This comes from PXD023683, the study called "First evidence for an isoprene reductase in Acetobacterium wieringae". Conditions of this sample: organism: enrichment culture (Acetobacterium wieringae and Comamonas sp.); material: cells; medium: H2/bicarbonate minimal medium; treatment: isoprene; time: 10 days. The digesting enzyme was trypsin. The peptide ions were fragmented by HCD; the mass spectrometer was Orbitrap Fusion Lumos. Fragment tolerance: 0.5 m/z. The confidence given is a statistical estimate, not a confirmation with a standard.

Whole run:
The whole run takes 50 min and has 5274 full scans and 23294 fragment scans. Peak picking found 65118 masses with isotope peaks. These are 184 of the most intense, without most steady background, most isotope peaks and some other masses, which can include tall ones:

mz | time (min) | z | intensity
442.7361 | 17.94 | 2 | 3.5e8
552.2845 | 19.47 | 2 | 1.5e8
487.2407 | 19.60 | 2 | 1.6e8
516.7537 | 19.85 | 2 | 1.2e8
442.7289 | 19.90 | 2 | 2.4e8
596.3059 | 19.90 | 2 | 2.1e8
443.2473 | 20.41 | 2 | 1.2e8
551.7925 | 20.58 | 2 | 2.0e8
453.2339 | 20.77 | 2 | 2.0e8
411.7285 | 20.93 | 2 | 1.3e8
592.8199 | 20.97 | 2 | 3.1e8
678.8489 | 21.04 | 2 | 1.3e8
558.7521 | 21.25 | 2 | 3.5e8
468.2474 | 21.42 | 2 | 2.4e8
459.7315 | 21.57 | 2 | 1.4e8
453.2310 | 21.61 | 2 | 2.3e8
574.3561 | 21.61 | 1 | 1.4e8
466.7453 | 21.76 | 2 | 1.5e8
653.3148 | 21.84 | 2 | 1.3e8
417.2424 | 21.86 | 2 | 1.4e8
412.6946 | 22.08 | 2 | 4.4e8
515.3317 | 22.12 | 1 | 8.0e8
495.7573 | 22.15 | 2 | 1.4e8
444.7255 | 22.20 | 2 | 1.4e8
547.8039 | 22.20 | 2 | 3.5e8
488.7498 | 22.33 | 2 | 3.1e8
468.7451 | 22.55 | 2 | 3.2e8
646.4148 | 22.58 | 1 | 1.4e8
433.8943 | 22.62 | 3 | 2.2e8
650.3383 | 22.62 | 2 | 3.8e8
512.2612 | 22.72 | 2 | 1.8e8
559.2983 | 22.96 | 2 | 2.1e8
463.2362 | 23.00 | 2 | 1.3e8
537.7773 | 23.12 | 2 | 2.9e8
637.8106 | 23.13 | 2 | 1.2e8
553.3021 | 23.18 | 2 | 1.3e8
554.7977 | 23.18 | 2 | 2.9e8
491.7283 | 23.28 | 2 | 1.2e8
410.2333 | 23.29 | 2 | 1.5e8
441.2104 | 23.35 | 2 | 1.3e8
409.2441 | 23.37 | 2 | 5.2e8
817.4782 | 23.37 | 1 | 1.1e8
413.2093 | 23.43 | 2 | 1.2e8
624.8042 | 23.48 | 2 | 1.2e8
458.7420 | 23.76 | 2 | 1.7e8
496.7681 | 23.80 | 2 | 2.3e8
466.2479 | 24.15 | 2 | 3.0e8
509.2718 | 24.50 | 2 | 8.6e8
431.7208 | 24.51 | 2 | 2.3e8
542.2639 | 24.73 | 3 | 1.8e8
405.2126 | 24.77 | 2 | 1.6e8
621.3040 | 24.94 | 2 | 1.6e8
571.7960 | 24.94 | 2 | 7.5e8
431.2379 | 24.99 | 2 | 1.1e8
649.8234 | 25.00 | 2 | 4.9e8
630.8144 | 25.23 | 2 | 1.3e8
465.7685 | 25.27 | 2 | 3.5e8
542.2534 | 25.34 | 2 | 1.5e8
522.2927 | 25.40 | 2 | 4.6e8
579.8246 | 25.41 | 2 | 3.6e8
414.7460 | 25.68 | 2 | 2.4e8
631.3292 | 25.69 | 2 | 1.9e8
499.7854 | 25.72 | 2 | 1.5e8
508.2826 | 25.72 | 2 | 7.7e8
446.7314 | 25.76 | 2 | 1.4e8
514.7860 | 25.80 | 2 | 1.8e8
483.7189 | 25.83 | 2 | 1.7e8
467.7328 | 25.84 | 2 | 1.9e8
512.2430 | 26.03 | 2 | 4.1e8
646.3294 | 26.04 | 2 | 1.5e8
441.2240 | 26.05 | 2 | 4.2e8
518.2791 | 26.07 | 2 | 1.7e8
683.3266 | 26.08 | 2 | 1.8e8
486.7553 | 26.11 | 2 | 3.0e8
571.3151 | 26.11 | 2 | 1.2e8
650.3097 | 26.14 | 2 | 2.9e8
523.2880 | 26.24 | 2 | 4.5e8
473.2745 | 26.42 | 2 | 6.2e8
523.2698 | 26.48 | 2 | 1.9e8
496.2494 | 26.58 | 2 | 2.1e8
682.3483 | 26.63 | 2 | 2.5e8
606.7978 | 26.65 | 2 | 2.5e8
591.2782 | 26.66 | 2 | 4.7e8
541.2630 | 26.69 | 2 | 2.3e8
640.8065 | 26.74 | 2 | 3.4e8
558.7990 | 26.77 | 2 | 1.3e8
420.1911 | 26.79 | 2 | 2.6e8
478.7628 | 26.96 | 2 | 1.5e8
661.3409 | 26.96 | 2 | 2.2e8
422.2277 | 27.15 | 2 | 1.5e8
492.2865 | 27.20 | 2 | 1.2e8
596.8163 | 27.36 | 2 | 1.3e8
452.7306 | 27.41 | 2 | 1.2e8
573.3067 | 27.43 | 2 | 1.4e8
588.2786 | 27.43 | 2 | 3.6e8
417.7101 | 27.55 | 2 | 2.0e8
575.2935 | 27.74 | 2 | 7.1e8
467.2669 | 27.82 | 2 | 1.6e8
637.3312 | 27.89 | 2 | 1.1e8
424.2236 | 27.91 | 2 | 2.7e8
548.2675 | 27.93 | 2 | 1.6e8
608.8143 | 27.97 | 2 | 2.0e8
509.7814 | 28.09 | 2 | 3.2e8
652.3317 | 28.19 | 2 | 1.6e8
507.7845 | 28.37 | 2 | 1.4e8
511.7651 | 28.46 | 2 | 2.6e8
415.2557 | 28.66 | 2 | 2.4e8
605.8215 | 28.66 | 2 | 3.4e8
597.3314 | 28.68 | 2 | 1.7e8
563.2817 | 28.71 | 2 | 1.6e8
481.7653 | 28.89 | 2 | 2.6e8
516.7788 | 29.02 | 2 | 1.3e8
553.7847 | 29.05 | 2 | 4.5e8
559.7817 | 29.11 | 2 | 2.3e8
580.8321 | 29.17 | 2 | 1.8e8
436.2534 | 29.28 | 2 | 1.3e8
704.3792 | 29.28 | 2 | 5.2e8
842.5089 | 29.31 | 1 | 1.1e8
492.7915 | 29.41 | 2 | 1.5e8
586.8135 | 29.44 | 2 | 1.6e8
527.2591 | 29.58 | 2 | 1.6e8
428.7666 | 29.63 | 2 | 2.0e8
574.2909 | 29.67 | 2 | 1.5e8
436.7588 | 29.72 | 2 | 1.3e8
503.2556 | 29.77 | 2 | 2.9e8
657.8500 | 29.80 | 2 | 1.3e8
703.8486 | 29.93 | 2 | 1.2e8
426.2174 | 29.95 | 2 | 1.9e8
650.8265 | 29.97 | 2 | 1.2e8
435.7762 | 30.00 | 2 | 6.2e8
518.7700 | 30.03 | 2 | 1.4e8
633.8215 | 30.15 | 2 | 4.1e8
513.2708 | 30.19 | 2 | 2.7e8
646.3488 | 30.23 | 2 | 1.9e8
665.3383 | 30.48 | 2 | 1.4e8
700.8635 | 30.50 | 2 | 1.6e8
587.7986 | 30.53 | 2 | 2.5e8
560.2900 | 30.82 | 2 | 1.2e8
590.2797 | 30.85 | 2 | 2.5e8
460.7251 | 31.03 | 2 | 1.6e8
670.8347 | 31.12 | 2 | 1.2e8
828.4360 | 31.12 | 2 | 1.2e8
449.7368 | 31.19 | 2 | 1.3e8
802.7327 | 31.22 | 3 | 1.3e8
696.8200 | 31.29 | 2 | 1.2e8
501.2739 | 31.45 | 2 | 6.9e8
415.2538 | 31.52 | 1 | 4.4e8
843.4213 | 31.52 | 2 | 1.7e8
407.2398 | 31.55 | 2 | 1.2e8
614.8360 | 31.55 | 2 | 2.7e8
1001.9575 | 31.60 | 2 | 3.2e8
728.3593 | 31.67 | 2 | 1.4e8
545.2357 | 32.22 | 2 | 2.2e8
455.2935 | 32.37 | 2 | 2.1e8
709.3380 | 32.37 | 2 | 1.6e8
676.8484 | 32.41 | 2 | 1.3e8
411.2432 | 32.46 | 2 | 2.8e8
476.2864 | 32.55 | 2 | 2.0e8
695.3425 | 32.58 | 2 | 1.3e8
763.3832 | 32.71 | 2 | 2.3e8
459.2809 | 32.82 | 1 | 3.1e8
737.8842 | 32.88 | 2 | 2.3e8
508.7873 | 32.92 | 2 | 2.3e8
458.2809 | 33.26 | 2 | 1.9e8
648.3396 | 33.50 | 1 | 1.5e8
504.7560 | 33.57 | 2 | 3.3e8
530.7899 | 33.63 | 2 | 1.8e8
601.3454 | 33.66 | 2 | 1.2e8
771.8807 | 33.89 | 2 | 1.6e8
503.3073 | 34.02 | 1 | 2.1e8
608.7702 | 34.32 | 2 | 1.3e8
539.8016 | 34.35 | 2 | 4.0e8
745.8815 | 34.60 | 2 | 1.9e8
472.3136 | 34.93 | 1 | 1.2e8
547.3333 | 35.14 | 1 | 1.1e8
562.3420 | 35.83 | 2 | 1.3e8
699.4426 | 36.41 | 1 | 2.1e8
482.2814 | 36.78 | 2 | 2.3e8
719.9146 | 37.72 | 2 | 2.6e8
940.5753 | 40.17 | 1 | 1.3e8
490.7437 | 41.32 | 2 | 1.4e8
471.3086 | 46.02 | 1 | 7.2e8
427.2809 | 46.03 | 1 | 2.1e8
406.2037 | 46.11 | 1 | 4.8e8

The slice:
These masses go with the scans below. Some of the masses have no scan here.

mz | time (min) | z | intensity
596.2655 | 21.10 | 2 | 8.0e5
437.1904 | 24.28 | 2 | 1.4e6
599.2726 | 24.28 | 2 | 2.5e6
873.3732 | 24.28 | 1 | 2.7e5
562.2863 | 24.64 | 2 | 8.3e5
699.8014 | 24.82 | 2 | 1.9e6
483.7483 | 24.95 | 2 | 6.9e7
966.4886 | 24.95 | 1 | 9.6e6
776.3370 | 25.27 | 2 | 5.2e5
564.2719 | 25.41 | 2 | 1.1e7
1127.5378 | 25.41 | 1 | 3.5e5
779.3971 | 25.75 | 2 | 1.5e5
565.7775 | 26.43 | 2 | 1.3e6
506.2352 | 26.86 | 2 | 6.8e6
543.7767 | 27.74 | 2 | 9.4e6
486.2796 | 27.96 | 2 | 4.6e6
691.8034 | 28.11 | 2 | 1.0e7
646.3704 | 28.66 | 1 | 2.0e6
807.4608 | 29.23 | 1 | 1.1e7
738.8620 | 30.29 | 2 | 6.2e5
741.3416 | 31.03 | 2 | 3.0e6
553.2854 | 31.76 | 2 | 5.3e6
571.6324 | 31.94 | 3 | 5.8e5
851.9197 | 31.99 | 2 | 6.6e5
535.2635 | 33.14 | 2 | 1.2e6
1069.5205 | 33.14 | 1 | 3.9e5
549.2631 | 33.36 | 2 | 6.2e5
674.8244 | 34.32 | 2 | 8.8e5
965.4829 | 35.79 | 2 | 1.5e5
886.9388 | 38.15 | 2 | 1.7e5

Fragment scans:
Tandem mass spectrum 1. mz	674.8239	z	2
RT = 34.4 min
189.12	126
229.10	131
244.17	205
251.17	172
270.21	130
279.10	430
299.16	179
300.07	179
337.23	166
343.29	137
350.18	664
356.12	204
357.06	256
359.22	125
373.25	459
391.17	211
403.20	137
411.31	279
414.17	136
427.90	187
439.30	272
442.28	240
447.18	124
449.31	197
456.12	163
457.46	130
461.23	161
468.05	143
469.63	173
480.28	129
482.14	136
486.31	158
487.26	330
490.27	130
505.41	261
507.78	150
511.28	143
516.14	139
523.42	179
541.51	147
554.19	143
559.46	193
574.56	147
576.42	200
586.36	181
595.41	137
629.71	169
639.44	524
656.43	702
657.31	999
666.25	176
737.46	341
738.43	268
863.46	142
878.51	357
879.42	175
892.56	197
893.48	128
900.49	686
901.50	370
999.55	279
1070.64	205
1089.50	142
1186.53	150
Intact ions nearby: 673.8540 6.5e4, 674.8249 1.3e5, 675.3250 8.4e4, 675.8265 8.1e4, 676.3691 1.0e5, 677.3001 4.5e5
Interpreted peaks: y4 461.23 | y6 +FE 737.46 | y7 +Y 900.49 | y8 +V 999.55 | y9 +A 1070.64 | b2 +YD 279.10 | b3 +A 350.18 | b4 +V 449.31 | a2 251.17 | y7 isotope 901.50
Proposed peptides:
- YDAVYFENLSK (95%)

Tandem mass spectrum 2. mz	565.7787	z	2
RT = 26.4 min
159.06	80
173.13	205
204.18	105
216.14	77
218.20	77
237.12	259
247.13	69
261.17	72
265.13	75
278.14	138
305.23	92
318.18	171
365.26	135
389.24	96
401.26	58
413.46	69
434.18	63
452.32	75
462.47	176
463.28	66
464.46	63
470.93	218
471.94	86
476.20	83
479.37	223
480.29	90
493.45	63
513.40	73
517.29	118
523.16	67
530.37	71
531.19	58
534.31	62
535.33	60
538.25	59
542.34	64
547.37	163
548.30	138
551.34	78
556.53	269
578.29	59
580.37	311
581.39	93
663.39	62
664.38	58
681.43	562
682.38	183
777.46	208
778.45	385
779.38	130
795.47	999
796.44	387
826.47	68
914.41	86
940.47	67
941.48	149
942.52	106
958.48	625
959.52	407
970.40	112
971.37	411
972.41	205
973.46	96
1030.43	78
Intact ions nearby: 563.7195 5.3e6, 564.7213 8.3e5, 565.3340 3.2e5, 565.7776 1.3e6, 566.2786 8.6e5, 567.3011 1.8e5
Interpreted peaks: y2 +AK 218.20 | y3 +F 365.26 | y4 +N 479.37 | y5 +T 580.37 | y6 +T 681.43 | y7 +N 795.47 | y8 +Y 958.48 | y9(2+) +T 530.37 | b2 +AT 173.13 | b5 +YNT 551.34 | y6-H2O 663.39 | y7-H2O 777.46 | y7-NH3 778.45 | y7-H2O(2+) 389.24 | y8-H2O 940.47 | y8-NH3 941.48 | y8-H2O(2+) 470.93 | b3-H2O 318.18 | b5-NH3 534.31 | y4 isotope 480.29 | y5 isotope 581.39 | y6 isotope 682.38 | y7-NH3 isotope 779.38 | y7 isotope 796.44 | y8-NH3 isotope 942.52 | y8 isotope 959.52
Proposed peptides:
- ATYNTTNFAK (99%)

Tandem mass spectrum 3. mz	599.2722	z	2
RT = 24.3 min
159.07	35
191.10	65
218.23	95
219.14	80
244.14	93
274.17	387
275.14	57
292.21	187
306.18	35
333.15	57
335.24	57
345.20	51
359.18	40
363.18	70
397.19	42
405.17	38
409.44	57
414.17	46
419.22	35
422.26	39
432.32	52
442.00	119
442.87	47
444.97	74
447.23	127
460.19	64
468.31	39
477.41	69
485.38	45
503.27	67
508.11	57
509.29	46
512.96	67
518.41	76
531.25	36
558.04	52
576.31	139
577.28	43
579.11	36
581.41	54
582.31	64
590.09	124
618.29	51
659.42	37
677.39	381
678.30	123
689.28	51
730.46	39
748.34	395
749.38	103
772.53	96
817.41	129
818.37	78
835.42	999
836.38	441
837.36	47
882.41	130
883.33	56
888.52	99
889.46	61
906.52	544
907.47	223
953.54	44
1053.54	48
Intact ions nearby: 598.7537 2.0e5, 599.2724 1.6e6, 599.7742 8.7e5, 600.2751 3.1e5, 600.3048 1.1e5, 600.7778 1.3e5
Interpreted peaks: y2 +AK 218.23 | y3 +D 333.15 | y4 +N 447.23 | y5 +E 576.31 | y6 +T 677.39 | y7 +A 748.34 | y8 +S 835.42 | y9 +A 906.52 | y10 +F 1053.54 | b3 +GSF 292.21 | b4 +A 363.18 | y6-H2O 659.42 | y7-H2O 730.46 | y8-H2O 817.41 | y9-H2O 888.52 | b3-H2O 274.17 | b4-H2O 345.20 | b5-H2O 432.32 | b6-H2O 503.27 | a4 335.24 | a5 422.26 | prec-H2O(2+) 590.09 | y5 isotope 577.28 | y6 isotope 678.30 | y7 isotope 749.38 | y8 isotope 836.38 | y9 isotope 907.47
Proposed peptides:
- GSFASATENDAK (99%)

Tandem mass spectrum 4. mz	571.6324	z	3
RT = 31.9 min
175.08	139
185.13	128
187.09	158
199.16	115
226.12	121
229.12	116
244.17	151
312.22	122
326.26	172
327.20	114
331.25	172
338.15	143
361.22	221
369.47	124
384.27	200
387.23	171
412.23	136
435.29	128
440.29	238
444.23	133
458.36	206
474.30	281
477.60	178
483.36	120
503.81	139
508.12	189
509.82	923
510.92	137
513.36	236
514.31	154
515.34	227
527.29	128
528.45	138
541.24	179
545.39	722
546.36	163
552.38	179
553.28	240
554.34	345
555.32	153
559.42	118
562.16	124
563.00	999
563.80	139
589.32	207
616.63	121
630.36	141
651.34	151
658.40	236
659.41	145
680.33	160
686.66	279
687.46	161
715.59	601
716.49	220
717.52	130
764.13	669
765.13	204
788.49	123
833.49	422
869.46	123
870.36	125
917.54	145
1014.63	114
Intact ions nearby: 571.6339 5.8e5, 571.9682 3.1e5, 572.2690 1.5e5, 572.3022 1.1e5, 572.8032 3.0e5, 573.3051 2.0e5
Interpreted peaks: y1 +R 175.08 | y3 +GE 361.22 | y4 +L 474.30 | y5 +A 545.39 | y6 +I 658.40 | y9 +KDL 1014.63 | y9(2+) 508.12 | y12(2+) +ATD 651.34 | y14(2+) +GA 715.59 | y15(2+) +P 764.13 | y15(3+) 509.82 | b2 +AD 187.09 | b5 +PGA 412.23 | b6 +A 483.36 | b11(2+) 528.45 | y5-H2O 527.29 | y5 isotope 546.36
Proposed peptides:
- ADPGAATDKDLIALGER (99%)

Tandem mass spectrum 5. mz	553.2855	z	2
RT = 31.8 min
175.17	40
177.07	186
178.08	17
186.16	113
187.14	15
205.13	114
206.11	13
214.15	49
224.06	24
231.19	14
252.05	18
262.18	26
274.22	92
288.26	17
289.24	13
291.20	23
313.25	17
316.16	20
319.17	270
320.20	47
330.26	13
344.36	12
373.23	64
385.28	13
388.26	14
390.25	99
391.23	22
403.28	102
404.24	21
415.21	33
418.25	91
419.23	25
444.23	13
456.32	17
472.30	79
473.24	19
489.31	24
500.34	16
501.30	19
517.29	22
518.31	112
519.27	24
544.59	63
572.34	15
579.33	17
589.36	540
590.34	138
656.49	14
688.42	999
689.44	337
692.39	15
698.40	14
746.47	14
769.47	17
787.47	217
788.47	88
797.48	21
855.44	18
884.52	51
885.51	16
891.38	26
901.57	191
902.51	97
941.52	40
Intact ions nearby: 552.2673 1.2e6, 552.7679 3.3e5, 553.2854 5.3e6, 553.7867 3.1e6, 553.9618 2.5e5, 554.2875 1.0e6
Interpreted peaks: y1 +R 175.17 | y2 +V 274.22 | y3 +E 403.28 | y4 +D 518.31 | y5 +A 589.36 | y6 +V 688.42 | y7 +V 787.47 | y8 +N 901.57 | b2 +GF 205.13 | b3 +N 319.17 | b4 +V 418.25 | b5 +V 517.29 | y8-NH3 884.52 | a2 177.07 | a3 291.20 | a4 390.25 | a5 489.31 | y3 isotope 404.24 | b4 isotope 419.23 | y4 isotope 519.27 | y5 isotope 590.34 | y6 isotope 689.44 | y7 isotope 788.47 | y8-NH3 isotope 885.51 | y8 isotope 902.51
Proposed peptides:
- GFNVVADEVR (99%)

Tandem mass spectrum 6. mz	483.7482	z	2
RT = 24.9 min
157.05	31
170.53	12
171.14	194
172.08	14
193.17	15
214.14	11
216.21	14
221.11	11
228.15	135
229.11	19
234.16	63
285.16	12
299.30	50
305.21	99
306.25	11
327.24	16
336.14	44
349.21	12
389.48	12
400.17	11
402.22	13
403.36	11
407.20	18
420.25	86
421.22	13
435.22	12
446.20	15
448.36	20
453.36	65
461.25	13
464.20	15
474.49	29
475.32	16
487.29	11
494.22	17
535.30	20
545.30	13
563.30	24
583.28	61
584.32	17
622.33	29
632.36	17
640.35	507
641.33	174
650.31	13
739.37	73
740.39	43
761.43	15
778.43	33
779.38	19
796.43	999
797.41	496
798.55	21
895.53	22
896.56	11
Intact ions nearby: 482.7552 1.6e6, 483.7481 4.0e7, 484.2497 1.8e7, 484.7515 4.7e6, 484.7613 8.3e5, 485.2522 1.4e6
Interpreted peaks: y2 +SK 234.16 | y3 +A 305.21 | y4 +D 420.25 | y5 +Y 583.28 | y6 +G 640.35 | y7 +V 739.37 | y8 +G 796.43 | y9 +V 895.53 | b2 +AV 171.14 | b3 +G 228.15 | y6-H2O 622.33 | y8-H2O 778.43 | a4 299.30 | y4 isotope 421.22 | y5 isotope 584.32 | y6 isotope 641.33 | y7 isotope 740.39 | y8 isotope 797.41 | y9 isotope 896.56
Proposed peptides:
- AVGVGYDASK (99%)

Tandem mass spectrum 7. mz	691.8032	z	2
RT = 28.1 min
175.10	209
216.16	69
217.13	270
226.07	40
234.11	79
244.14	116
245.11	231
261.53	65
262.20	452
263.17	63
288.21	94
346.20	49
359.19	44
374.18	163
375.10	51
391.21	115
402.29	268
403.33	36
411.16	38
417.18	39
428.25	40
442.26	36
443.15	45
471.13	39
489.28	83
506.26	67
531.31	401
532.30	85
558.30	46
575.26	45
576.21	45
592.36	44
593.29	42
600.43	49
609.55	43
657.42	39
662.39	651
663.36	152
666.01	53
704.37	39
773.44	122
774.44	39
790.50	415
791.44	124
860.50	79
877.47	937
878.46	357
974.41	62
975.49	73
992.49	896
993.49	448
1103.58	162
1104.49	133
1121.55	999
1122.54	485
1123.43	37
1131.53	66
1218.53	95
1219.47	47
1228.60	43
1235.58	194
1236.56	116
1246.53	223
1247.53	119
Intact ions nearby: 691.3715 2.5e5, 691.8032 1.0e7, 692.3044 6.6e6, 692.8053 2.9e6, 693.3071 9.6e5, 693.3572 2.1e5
Interpreted peaks: y1 +R 175.10 | y2 +I 288.21 | y3 +N 402.29 | y4 +E 531.31 | y5 +M 662.39 | y6 +Q 790.50 | y7 +S 877.47 | y8 +D 992.49 | y9 +E 1121.55 | y10 +N 1235.58 | b2 +FN 262.20 | b3 +E 391.21 | b4 +D 506.26 | b5 +S 593.29 | y6-NH3 773.44 | y7-NH3 860.50 | y8-H2O 974.41 | y8-NH3 975.49 | y9-H2O 1103.58 | y10-NH3 1218.53 | b2-H2O 244.14 | b2-NH3 245.11 | b3-NH3 374.18 | b4-NH3 489.28 | b5-H2O 575.26 | b6-NH3 704.37 | a2 234.11 | b3-NH3 isotope 375.10 | y3 isotope 403.33 | y4 isotope 532.30 | y5 isotope 663.36 | y6-NH3 isotope 774.44 | y6 isotope 791.44 | y7 isotope 878.46 | y8 isotope 993.49 | y9 isotope 1122.54 | y10-NH3 isotope 1219.47 | y10 isotope 1236.56
Proposed peptides:
- FNEDSQMENIR (99%)

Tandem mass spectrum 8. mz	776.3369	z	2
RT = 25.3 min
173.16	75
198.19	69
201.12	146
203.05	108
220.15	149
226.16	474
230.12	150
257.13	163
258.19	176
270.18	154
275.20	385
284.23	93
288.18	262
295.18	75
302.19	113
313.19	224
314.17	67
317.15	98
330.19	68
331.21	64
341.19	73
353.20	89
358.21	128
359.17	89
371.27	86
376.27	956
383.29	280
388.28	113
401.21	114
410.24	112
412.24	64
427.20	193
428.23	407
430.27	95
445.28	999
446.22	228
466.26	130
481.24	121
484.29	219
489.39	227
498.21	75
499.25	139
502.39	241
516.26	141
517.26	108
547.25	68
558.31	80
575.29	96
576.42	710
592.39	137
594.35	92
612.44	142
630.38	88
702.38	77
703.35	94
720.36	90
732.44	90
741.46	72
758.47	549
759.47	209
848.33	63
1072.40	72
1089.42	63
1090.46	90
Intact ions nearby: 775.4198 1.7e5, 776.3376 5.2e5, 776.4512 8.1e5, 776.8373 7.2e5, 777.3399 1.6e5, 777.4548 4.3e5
Interpreted peaks: y2 +SN 220.15 | y5 +APQ 516.26 | b2 +DS 203.05 | b3 +N 317.15 | b4 +A 388.28 | b6 +GF 592.39 | b7 +Q 720.36 | b8 +Q 848.33 | y3-H2O 330.19 | y5-H2O 498.21 | y5-NH3 499.25 | b4-NH3 371.27 | b5-NH3 428.23 | b6-NH3 575.29 | b7-H2O 702.38 | b7-NH3 703.35 | b5-H2O or y4-H2O 427.20 | y4 or b5 445.28 | b11-NH3 or y10-NH3 1090.46
Proposed peptides:
- DSNAGFQQTSAPQSN (99%)

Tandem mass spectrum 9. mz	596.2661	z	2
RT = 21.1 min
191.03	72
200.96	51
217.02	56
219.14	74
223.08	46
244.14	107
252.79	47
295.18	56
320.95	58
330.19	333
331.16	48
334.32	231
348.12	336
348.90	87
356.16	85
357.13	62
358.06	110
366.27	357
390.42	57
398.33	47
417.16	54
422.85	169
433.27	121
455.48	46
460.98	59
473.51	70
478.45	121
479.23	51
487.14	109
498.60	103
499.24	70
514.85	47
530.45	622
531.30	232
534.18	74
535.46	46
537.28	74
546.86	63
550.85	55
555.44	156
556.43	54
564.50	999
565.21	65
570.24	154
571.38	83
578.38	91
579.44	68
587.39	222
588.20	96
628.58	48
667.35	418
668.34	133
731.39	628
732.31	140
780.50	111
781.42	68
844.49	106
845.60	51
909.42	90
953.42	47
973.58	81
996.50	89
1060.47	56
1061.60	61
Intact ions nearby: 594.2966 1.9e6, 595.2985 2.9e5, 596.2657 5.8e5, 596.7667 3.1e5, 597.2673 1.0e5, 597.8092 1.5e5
Interpreted peaks: y3 +SQR 390.42 | y4 +M(ox) 537.28 | y6 +HG 731.39 | y6(2+) 366.27 | y7 +I 844.49 | y7(2+) 422.85 | y8 +E 973.58 | y8(2+) 487.14 | y9 +S 1060.47 | b2 +MS 219.14 | b3 +E 348.12 | y8-H2O(2+) 478.45 | b3-H2O 330.19 | a2 191.03 | a4 433.27 | prec-H2O(2+) 587.39 | y6 isotope 732.31 | y7 isotope 845.60
Proposed peptides:
- MSEIHGM(ox)SQR (99%)

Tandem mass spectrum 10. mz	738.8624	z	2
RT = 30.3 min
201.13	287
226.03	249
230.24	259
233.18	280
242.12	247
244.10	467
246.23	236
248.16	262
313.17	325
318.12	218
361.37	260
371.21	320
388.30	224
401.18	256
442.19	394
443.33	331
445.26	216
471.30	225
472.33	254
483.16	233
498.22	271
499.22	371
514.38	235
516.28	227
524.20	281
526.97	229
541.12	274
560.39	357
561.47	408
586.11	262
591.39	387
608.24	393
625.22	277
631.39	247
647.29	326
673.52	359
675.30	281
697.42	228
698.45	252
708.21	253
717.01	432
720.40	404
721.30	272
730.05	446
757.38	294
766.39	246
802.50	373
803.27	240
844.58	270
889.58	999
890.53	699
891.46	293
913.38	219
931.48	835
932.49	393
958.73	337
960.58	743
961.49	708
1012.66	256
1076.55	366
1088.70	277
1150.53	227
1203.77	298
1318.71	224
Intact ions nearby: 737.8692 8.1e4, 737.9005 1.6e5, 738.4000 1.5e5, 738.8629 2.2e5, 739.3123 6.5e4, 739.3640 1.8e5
Interpreted peaks: y2 +TK 248.16 | y3 +I 361.37 | y5 +AQ 560.39 | y6 +I 673.52 | y7 +E 802.50 | y8 +S 889.58 | y8(2+) 445.26 | y9 +A 960.58 | y10 +Q 1088.70 | y11 +D 1203.77 | y12 +N(deam) 1318.71 | b7 675.30 | y2-H2O 230.24 | y4-H2O 471.30 | y4-NH3 472.33 | b4-H2O 371.21 | b5-H2O 499.22 | a3 246.23 | prec-H2O(2+) 730.05 | y8 isotope 890.53
Proposed peptides:
- ASN(deam)DQASEIAQITK (70%)
- ASNDQ(deam)ASEIAQITK (5%)
Positional isomers that this scan does not fully resolve.

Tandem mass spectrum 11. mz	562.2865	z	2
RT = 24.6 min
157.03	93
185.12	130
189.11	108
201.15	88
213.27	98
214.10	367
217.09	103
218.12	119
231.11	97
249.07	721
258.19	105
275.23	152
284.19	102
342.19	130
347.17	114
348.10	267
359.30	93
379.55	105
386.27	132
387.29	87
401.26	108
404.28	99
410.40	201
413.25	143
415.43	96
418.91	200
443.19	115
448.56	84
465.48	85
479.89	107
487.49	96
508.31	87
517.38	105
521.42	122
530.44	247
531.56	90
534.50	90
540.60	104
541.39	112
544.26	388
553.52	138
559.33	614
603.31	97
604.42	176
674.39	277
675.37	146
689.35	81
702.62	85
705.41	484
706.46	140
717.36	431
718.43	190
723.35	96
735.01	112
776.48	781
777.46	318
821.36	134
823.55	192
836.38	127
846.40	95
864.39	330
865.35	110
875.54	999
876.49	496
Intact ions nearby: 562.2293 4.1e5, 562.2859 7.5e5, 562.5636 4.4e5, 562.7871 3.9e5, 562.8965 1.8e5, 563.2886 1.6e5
Interpreted peaks: y2 +QK 275.23 | y3 +E 404.28 | y4 +I 517.38 | y5 +S 604.42 | y6 +T 705.41 | y7 +A 776.48 | y8 +V 875.54 | b2 +TM(ox) 249.07 | b3 +V 348.10 | y2-NH3 258.19 | y3-H2O 386.27 | b2-H2O 231.11 | b4-H2O 401.26 | prec-H2O(2+) 553.52 | y6 isotope 706.46 | y7 isotope 777.46 | y8 isotope 876.49
Proposed peptides:
- TM(ox)VATSIEQK (99%)

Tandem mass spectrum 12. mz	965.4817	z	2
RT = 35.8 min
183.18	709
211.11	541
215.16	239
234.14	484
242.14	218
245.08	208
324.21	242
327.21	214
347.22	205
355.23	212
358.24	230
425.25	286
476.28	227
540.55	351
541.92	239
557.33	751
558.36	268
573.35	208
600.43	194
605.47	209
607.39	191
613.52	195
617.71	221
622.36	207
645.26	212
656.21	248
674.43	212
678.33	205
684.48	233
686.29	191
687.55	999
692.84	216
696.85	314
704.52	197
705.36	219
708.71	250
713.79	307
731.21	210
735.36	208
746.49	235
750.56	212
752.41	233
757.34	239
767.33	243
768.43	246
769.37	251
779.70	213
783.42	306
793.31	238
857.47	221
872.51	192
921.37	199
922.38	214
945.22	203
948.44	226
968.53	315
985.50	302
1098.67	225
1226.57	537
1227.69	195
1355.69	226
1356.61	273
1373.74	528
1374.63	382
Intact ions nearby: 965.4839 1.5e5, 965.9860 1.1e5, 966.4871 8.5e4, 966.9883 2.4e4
Interpreted peaks: y2 +TN 234.14 | y3 +I 347.22 | y5 +PI 557.33 | y6 +M(ox) 704.52 | b3 +LAG 242.14 | b4 +L 355.23 | b8 769.37 | b10 +ES 985.50 | b11 +L 1098.67 | b12 +Q 1226.57 | b13 +M(ox) 1373.74 | b8-NH3 752.41 | b13-H2O 1355.69 | b13-NH3 1356.61 | a4 327.21 | y5 isotope 558.36 | b12 isotope 1227.69 | b13 isotope 1374.63
Proposed peptides:
- LAGLGQNDESLQM(ox)PIITN (99%)

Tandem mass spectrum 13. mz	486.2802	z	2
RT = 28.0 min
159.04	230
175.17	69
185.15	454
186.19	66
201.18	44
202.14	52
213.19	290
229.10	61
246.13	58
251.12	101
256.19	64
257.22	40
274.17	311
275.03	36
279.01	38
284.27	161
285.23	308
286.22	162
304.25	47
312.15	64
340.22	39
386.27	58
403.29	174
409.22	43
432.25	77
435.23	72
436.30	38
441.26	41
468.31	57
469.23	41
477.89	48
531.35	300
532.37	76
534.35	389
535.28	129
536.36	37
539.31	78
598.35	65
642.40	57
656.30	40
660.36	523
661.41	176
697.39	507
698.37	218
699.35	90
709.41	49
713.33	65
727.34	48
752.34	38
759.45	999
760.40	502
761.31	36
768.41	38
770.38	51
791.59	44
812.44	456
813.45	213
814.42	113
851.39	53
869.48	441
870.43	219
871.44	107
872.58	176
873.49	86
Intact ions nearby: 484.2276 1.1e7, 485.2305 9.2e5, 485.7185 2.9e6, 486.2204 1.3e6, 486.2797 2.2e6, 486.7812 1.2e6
Interpreted peaks: y1 +R 175.17 | y2 +E 304.25 | y3 +Q 432.25 | y4 +V 531.35 | y5 +E 660.36 | y6 +V 759.45 | y7 +L 872.58 | b2 +VL 213.19 | b4 +VE 441.26 | y5-H2O 642.40 | a2 185.15 | a3 284.27 | y4 isotope 532.37 | y5 isotope 661.41 | y6 isotope 760.40 | y7 isotope 873.49
Proposed peptides:
- VLVEVQER (99%)

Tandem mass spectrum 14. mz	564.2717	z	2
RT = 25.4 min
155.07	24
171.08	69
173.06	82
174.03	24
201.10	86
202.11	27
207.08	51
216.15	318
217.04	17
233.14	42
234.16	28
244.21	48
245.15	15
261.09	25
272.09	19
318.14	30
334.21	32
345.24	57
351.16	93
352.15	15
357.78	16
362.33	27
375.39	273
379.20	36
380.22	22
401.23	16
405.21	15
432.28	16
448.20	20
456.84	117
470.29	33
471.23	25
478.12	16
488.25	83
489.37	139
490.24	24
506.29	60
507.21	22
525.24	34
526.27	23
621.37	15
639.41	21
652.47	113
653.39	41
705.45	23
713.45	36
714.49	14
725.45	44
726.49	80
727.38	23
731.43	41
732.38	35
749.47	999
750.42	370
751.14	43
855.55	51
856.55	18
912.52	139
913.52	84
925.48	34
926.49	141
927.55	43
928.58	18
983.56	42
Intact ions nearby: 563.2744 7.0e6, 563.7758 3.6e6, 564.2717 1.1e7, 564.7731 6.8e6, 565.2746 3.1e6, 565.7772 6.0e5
Interpreted peaks: y2 +PK 244.21 | y3 +T 345.24 | y4 +S 432.28 | y5 +G 489.37 | y6 +Y 652.47 | y7 +P 749.47 | y7(2+) 375.39 | y8 +Y 912.52 | y8(2+) 456.84 | y9 +A 983.56 | b3 +SGA 216.15 | b4 +Y 379.20 | b6 +PY 639.41 | y7-H2O 731.43 | b6-H2O 621.37 | a4 351.16 | y5 isotope 490.24 | y6 isotope 653.39 | y7 isotope 750.42 | y8 isotope 913.52
Proposed peptides:
- SGAYPYGSTPK (99%)

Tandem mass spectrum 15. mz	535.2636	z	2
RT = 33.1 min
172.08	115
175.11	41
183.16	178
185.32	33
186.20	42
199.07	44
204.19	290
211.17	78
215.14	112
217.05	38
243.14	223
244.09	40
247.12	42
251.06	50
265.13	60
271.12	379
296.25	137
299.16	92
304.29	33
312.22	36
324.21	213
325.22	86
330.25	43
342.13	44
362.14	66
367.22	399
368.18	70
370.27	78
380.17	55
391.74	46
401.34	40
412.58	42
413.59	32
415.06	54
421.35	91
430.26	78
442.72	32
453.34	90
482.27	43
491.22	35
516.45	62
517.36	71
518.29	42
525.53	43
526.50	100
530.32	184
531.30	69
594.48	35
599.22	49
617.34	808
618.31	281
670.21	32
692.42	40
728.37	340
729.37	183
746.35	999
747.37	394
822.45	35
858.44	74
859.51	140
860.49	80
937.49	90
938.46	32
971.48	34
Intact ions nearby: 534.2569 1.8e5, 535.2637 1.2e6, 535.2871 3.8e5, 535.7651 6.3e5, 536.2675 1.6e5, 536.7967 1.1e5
Interpreted peaks: y2 +GK 204.19 | y3 +Y 367.22 | y4 +Y 530.32 | y5 +S 617.34 | y6 +E 746.35 | y7 +I 859.51 | y7(2+) 430.26 | b2 +(pyro)-QV 211.17 | b3 +I 324.21 | b4 +E 453.34 | y2-H2O 186.20 | y7-H2O(2+) 421.35 | a2 183.16 | a3 296.25 | prec-H2O(2+) 526.50 | y3 isotope 368.18 | y4 isotope 531.30 | y5 isotope 618.31 | y6 isotope 747.37 | y7 isotope 860.49
Proposed peptides:
- (pyro)-QVIESYYGK (99%)

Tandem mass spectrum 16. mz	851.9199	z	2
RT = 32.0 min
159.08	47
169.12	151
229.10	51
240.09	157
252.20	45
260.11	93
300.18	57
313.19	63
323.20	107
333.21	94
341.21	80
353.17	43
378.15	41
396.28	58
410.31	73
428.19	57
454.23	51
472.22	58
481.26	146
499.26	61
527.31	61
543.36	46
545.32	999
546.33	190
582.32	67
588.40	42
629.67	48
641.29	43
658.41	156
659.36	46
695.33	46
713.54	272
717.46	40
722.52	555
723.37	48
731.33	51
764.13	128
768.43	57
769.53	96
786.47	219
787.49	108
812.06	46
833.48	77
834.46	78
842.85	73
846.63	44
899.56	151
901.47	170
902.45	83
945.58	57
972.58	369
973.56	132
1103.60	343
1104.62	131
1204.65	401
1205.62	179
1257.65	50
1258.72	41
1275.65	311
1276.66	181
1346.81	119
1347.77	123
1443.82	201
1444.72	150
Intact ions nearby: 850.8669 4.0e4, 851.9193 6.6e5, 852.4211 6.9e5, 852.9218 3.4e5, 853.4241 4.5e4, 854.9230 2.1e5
Interpreted peaks: y3 +SVK 333.21 | y5 +PD 545.32 | y6 +I 658.41 | y7 +Q 786.47 | y8 +D 901.47 | y9 +A 972.58 | y10 +M 1103.60 | y11 +T 1204.65 | y12 +A 1275.65 | y13 +A 1346.81 | y14 +P 1443.82 | y14(2+) 722.52 | b2 +TG 159.08 | b3 +T 260.11 | b5 +PA 428.19 | b6 +A 499.26 | b8 +TM 731.33 | y5-H2O 527.31 | y7-H2O 768.43 | y7-NH3 769.53 | y10-H2O(2+) 543.36 | y12-H2O 1257.65 | y15-H2O(2+) 764.13 | b5-H2O 410.31 | b6-H2O 481.26 | b7-H2O 582.32 | b10-H2O 899.56 | y5 isotope 546.33 | y6 isotope 659.36 | y7 isotope 787.49 | y8 isotope 902.45 | y9 isotope 973.56 | y10 isotope 1104.62 | y11 isotope 1205.62 | y12 isotope 1276.66 | y13 isotope 1347.77 | y14 isotope 1444.72
Proposed peptides:
- TGTPAATMADQIPDSVK (99%)

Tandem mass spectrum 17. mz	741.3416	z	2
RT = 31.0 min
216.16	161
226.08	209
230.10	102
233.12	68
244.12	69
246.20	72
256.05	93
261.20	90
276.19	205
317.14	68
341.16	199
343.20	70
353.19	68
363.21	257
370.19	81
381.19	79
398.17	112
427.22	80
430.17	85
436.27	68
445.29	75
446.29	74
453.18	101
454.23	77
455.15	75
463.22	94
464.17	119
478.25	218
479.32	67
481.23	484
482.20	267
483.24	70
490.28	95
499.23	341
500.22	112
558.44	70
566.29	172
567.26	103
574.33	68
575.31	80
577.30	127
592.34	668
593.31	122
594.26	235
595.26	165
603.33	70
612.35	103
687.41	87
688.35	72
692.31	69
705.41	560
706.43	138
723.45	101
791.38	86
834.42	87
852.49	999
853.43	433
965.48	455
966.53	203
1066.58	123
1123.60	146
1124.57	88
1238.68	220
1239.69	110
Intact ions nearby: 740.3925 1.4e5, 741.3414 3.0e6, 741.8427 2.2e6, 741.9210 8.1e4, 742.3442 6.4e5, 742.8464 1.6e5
Interpreted peaks: y2 +KE 276.19 | y3 +S 363.21 | y4 +D 478.25 | y5 +N 592.34 | y6 +I 705.41 | y6(2+) 353.19 | y7 +F 852.49 | y8 +I 965.48 | y9 +T 1066.58 | y10 +G 1123.60 | y11 +D 1238.68 | b2 +EN 244.12 | y5-H2O 574.33 | y5-NH3 575.31 | y6-H2O 687.41 | y7-H2O 834.42 | b2-H2O 226.08 | b3-H2O 341.16 | b4-H2O 398.17 | b5-H2O 499.23 | b6-H2O 612.35 | a2 216.16 | y4 isotope 479.32 | y5 isotope 593.31 | y6 isotope 706.43 | y7 isotope 853.43 | y8 isotope 966.53 | y10 isotope 1124.57 | y11 isotope 1239.69
Proposed peptides:
- ENDGTIFINDSKE (99%)

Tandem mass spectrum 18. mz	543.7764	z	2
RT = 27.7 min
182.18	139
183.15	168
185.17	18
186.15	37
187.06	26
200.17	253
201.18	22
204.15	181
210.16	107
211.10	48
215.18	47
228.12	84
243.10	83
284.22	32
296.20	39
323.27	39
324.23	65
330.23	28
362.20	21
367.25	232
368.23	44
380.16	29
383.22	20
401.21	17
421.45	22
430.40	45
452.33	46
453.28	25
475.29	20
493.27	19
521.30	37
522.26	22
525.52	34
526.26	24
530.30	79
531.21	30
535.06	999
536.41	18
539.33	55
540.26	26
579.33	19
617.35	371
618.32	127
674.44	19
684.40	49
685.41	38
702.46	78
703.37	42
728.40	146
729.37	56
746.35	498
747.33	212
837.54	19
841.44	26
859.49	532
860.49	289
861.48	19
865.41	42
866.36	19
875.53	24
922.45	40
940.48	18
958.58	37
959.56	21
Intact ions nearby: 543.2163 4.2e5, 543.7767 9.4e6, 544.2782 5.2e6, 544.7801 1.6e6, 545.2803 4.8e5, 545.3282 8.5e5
Against scan 15, this peptide measures about 17.03 Da heavier. The peaks in common include scan 15's y2, y3, y4, y5, y6 and y7. Moved by the same mass: that scan's b2 to 228.12.
Interpreted peaks: y2 +GK 204.15 | y3 +Y 367.25 | y4 +Y 530.30 | y5 +S 617.35 | y6 +E 746.35 | y7 +I 859.49 | y8 +V 958.58 | b2 +QV 228.12 | y2-H2O 186.15 | y6-H2O 728.40 | y7-H2O 841.44 | b2-H2O 210.16 | b3-H2O 323.27 | b3-NH3 324.23 | b4-H2O 452.33 | b5-H2O 539.33 | b6-H2O 702.46 | b7-H2O 865.41 | b8-H2O 922.45 | a2 200.17 | prec-H2O(2+) 535.06 | y3 isotope 368.23 | y4 isotope 531.21 | y5 isotope 618.32 | y6 isotope 747.33 | y7 isotope 860.49 | y8 isotope 959.56
Proposed peptides:
- QVIESYYGK (99%)

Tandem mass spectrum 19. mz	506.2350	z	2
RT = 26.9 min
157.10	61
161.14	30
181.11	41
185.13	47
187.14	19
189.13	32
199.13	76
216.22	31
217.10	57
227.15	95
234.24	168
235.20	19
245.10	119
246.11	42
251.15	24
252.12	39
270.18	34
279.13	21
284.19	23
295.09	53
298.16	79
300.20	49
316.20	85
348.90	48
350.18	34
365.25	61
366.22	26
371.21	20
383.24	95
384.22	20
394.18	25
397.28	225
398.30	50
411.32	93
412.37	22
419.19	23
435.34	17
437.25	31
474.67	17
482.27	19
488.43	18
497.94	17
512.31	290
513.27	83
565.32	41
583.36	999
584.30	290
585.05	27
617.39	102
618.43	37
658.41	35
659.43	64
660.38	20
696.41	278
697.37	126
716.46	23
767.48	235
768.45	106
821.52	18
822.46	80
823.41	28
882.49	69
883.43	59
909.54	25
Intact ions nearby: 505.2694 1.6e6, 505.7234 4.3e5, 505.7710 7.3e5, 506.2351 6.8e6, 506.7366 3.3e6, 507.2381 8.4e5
Interpreted peaks: y2 +SK 234.24 | y3 +Y 397.28 | y4 +D 512.31 | y5 +A 583.36 | y6 +L 696.41 | y6(2+) 348.90 | y7 +A 767.48 | y8 +D 882.49 | b2 +ED 245.10 | b3 +A 316.20 | y2-H2O 216.22 | y5-H2O 565.32 | b2-H2O 227.15 | b3-H2O 298.16 | b4-H2O 411.32 | b5-H2O 482.27 | y3 isotope 398.30 | b4-H2O isotope 412.37 | y4 isotope 513.27 | y5 isotope 584.30 | y6 isotope 697.37 | y7 isotope 768.45
Proposed peptides:
- EDALADYSK (99%)

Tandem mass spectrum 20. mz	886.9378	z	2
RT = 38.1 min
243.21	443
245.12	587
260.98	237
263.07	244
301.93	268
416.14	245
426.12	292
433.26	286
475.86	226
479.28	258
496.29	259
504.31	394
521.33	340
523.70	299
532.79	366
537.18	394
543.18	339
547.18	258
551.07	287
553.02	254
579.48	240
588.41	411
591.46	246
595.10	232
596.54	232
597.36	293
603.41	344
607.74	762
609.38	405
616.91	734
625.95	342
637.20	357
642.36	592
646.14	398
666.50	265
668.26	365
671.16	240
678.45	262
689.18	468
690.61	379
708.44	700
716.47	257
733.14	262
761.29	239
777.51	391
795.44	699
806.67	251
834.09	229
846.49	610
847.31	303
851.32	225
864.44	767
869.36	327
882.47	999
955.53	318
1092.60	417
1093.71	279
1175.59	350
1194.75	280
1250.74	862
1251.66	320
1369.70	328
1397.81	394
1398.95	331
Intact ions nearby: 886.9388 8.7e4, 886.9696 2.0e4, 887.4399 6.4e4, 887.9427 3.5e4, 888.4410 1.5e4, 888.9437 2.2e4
Interpreted peaks: y2 +ED 263.07 | b7 708.44 | b8 +S 795.44 | b9 +S 882.47 | b11 +PL 1092.60 | b12(2+) +T 597.36 | b13 +G 1250.74 | b13(2+) 625.95 | b14 +F 1397.81 | b4-H2O 433.26 | b9-H2O 864.44 | a6 609.38 | b11 isotope 1093.71 | b13 isotope 1251.66 | b14 isotope 1398.95
Proposed peptides:
- VLTHGEASSPLTGFLED (99%)

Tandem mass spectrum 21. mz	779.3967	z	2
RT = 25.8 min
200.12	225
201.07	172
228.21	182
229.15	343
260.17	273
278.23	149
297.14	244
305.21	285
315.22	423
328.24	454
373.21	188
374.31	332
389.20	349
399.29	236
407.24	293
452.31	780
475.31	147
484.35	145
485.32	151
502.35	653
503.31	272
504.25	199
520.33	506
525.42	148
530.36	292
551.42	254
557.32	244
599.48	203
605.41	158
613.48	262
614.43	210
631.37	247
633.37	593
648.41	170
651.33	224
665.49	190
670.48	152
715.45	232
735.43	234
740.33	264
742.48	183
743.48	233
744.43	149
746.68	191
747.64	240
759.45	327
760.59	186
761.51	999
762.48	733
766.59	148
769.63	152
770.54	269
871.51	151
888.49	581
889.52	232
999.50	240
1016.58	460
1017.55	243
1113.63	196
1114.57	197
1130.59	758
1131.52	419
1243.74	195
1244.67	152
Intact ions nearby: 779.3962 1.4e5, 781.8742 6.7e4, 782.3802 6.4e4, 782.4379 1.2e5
Interpreted peaks: y2 +IK 260.17 | y3 +N 374.31 | y4 +E 503.31 | y5 +Q 631.37 | y6 +Q 759.45 | y7 +E 888.49 | y8 +Q 1016.58 | y9 +N 1130.59 | y10 +L 1243.74 | b3 +LSN 315.22 | b6 +LNQ 670.48 | y4-H2O 485.32 | y7-NH3 871.51 | y8-NH3 999.50 | b3-H2O 297.14 | prec-H2O(2+) 770.54 | y6 isotope 760.59 | y7 isotope 889.52 | y8 isotope 1017.55 | y9 isotope 1131.52 | y10 isotope 1244.67
Proposed peptides:
- LSNLNQEQQENIK (99%)

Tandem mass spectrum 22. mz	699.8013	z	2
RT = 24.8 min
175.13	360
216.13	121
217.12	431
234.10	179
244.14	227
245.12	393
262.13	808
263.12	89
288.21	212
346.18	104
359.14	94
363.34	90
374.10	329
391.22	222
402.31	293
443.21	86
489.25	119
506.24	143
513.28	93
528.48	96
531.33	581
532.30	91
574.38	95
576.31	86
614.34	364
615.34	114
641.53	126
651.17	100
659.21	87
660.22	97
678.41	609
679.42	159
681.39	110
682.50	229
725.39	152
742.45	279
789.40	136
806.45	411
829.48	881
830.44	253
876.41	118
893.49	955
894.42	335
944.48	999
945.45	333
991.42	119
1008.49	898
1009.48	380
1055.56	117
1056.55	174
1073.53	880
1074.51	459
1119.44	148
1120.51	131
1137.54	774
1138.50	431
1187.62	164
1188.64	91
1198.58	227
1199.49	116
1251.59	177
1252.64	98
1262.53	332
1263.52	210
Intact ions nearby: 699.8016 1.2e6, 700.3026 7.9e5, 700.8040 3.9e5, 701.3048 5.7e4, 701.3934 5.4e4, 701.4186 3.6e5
Against scan 7, the neutral mass is about 16.00 Da heavier. The peaks in common include that scan's b2, b3, b4, y1, y2, y3 and y4. Shifted by that mass: that scan's y5 to 678.41, y6 to 806.45, y7 to 893.49, y8 to 1008.49, y9 to 1137.54.
Interpreted peaks: y1 +R 175.13 | y2 +I 288.21 | y3 +N 402.31 | y4 +E 531.33 | y5 +M(ox) 678.41 | y6 +Q 806.45 | y7 +S 893.49 | y8 +D 1008.49 | y9 +E 1137.54 | y10 +N 1251.59 | b2 +FN 262.13 | b3 +E 391.22 | b4 +D 506.24 | y4-H2O 513.28 | y6-NH3 789.40 | y7-NH3 876.41 | y8-NH3 991.42 | b2-H2O 244.14 | b2-NH3 245.12 | b3-NH3 374.10 | b4-NH3 489.25 | b5-NH3 576.31 | a2 234.10 | a3 363.34 | y4 isotope 532.30 | y5 isotope 679.42 | y7 isotope 894.42 | y8 isotope 1009.48 | y9 isotope 1138.50 | y10 isotope 1252.64
Proposed peptides:
- FNEDSQM(ox)ENIR (99%)

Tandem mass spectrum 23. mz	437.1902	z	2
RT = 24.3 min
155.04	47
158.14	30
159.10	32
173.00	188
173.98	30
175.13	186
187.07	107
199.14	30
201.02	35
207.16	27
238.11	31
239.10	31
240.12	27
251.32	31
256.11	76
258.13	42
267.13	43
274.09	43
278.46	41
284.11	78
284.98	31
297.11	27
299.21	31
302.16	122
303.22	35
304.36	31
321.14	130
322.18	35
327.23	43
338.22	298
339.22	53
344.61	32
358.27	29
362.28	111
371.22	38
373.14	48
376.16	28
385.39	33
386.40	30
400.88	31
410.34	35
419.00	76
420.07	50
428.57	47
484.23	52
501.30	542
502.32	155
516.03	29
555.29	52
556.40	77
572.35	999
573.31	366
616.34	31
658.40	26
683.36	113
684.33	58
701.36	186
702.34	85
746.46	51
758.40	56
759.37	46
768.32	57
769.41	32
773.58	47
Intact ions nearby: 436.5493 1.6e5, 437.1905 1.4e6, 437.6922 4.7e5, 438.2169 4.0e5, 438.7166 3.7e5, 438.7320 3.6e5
Interpreted peaks: y1 +R 175.13 | y2 +Y 338.22 | y3 +Y 501.30 | y4 +A 572.35 | y5 +E 701.36 | y6 +G 758.40 | b2 +DG 173.00 | b3 +E 302.16 | b4 +A 373.14 | y1-NH3 158.14 | y2-NH3 321.14 | y3-NH3 484.23 | y4-NH3 555.29 | y5-H2O 683.36 | b2-H2O 155.04 | b3-H2O 284.11 | a3 274.09 | y3 isotope 502.32 | y4 isotope 573.31 | y5 isotope 702.34
Proposed peptides:
- DGEAYYR (99%)

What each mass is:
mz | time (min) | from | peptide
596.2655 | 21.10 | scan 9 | MSEIHGM(ox)SQR
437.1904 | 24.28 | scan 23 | DGEAYYR
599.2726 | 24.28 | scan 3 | GSFASATENDAK
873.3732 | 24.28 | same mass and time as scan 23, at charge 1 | DGEAYYR
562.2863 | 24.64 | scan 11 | TM(ox)VATSIEQK
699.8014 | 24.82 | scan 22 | FNEDSQM(ox)ENIR
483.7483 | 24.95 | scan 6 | AVGVGYDASK
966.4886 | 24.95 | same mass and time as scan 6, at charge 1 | AVGVGYDASK
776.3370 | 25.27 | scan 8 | DSNAGFQQTSAPQSN
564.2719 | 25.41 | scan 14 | SGAYPYGSTPK
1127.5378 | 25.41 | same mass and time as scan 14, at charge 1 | SGAYPYGSTPK
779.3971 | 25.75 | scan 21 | LSNLNQEQQENIK
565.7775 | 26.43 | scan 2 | ATYNTTNFAK
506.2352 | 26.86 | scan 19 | EDALADYSK
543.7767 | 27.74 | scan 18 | QVIESYYGK
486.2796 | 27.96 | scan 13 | VLVEVQER
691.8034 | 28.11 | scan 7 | FNEDSQMENIR
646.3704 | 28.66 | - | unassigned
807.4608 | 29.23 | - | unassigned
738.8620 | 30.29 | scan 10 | ASN(deam)DQASEIAQITK (uncertain)
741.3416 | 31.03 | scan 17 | ENDGTIFINDSKE
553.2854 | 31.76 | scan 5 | GFNVVADEVR
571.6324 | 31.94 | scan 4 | ADPGAATDKDLIALGER
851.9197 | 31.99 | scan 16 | TGTPAATMADQIPDSVK
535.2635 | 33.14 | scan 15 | (pyro)-QVIESYYGK
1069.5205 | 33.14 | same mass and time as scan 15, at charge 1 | (pyro)-QVIESYYGK
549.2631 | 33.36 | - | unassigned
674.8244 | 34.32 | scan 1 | YDAVYFENLSK
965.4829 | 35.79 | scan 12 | LAGLGQNDESLQM(ox)PIITN
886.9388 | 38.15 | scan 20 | VLTHGEASSPLTGFLED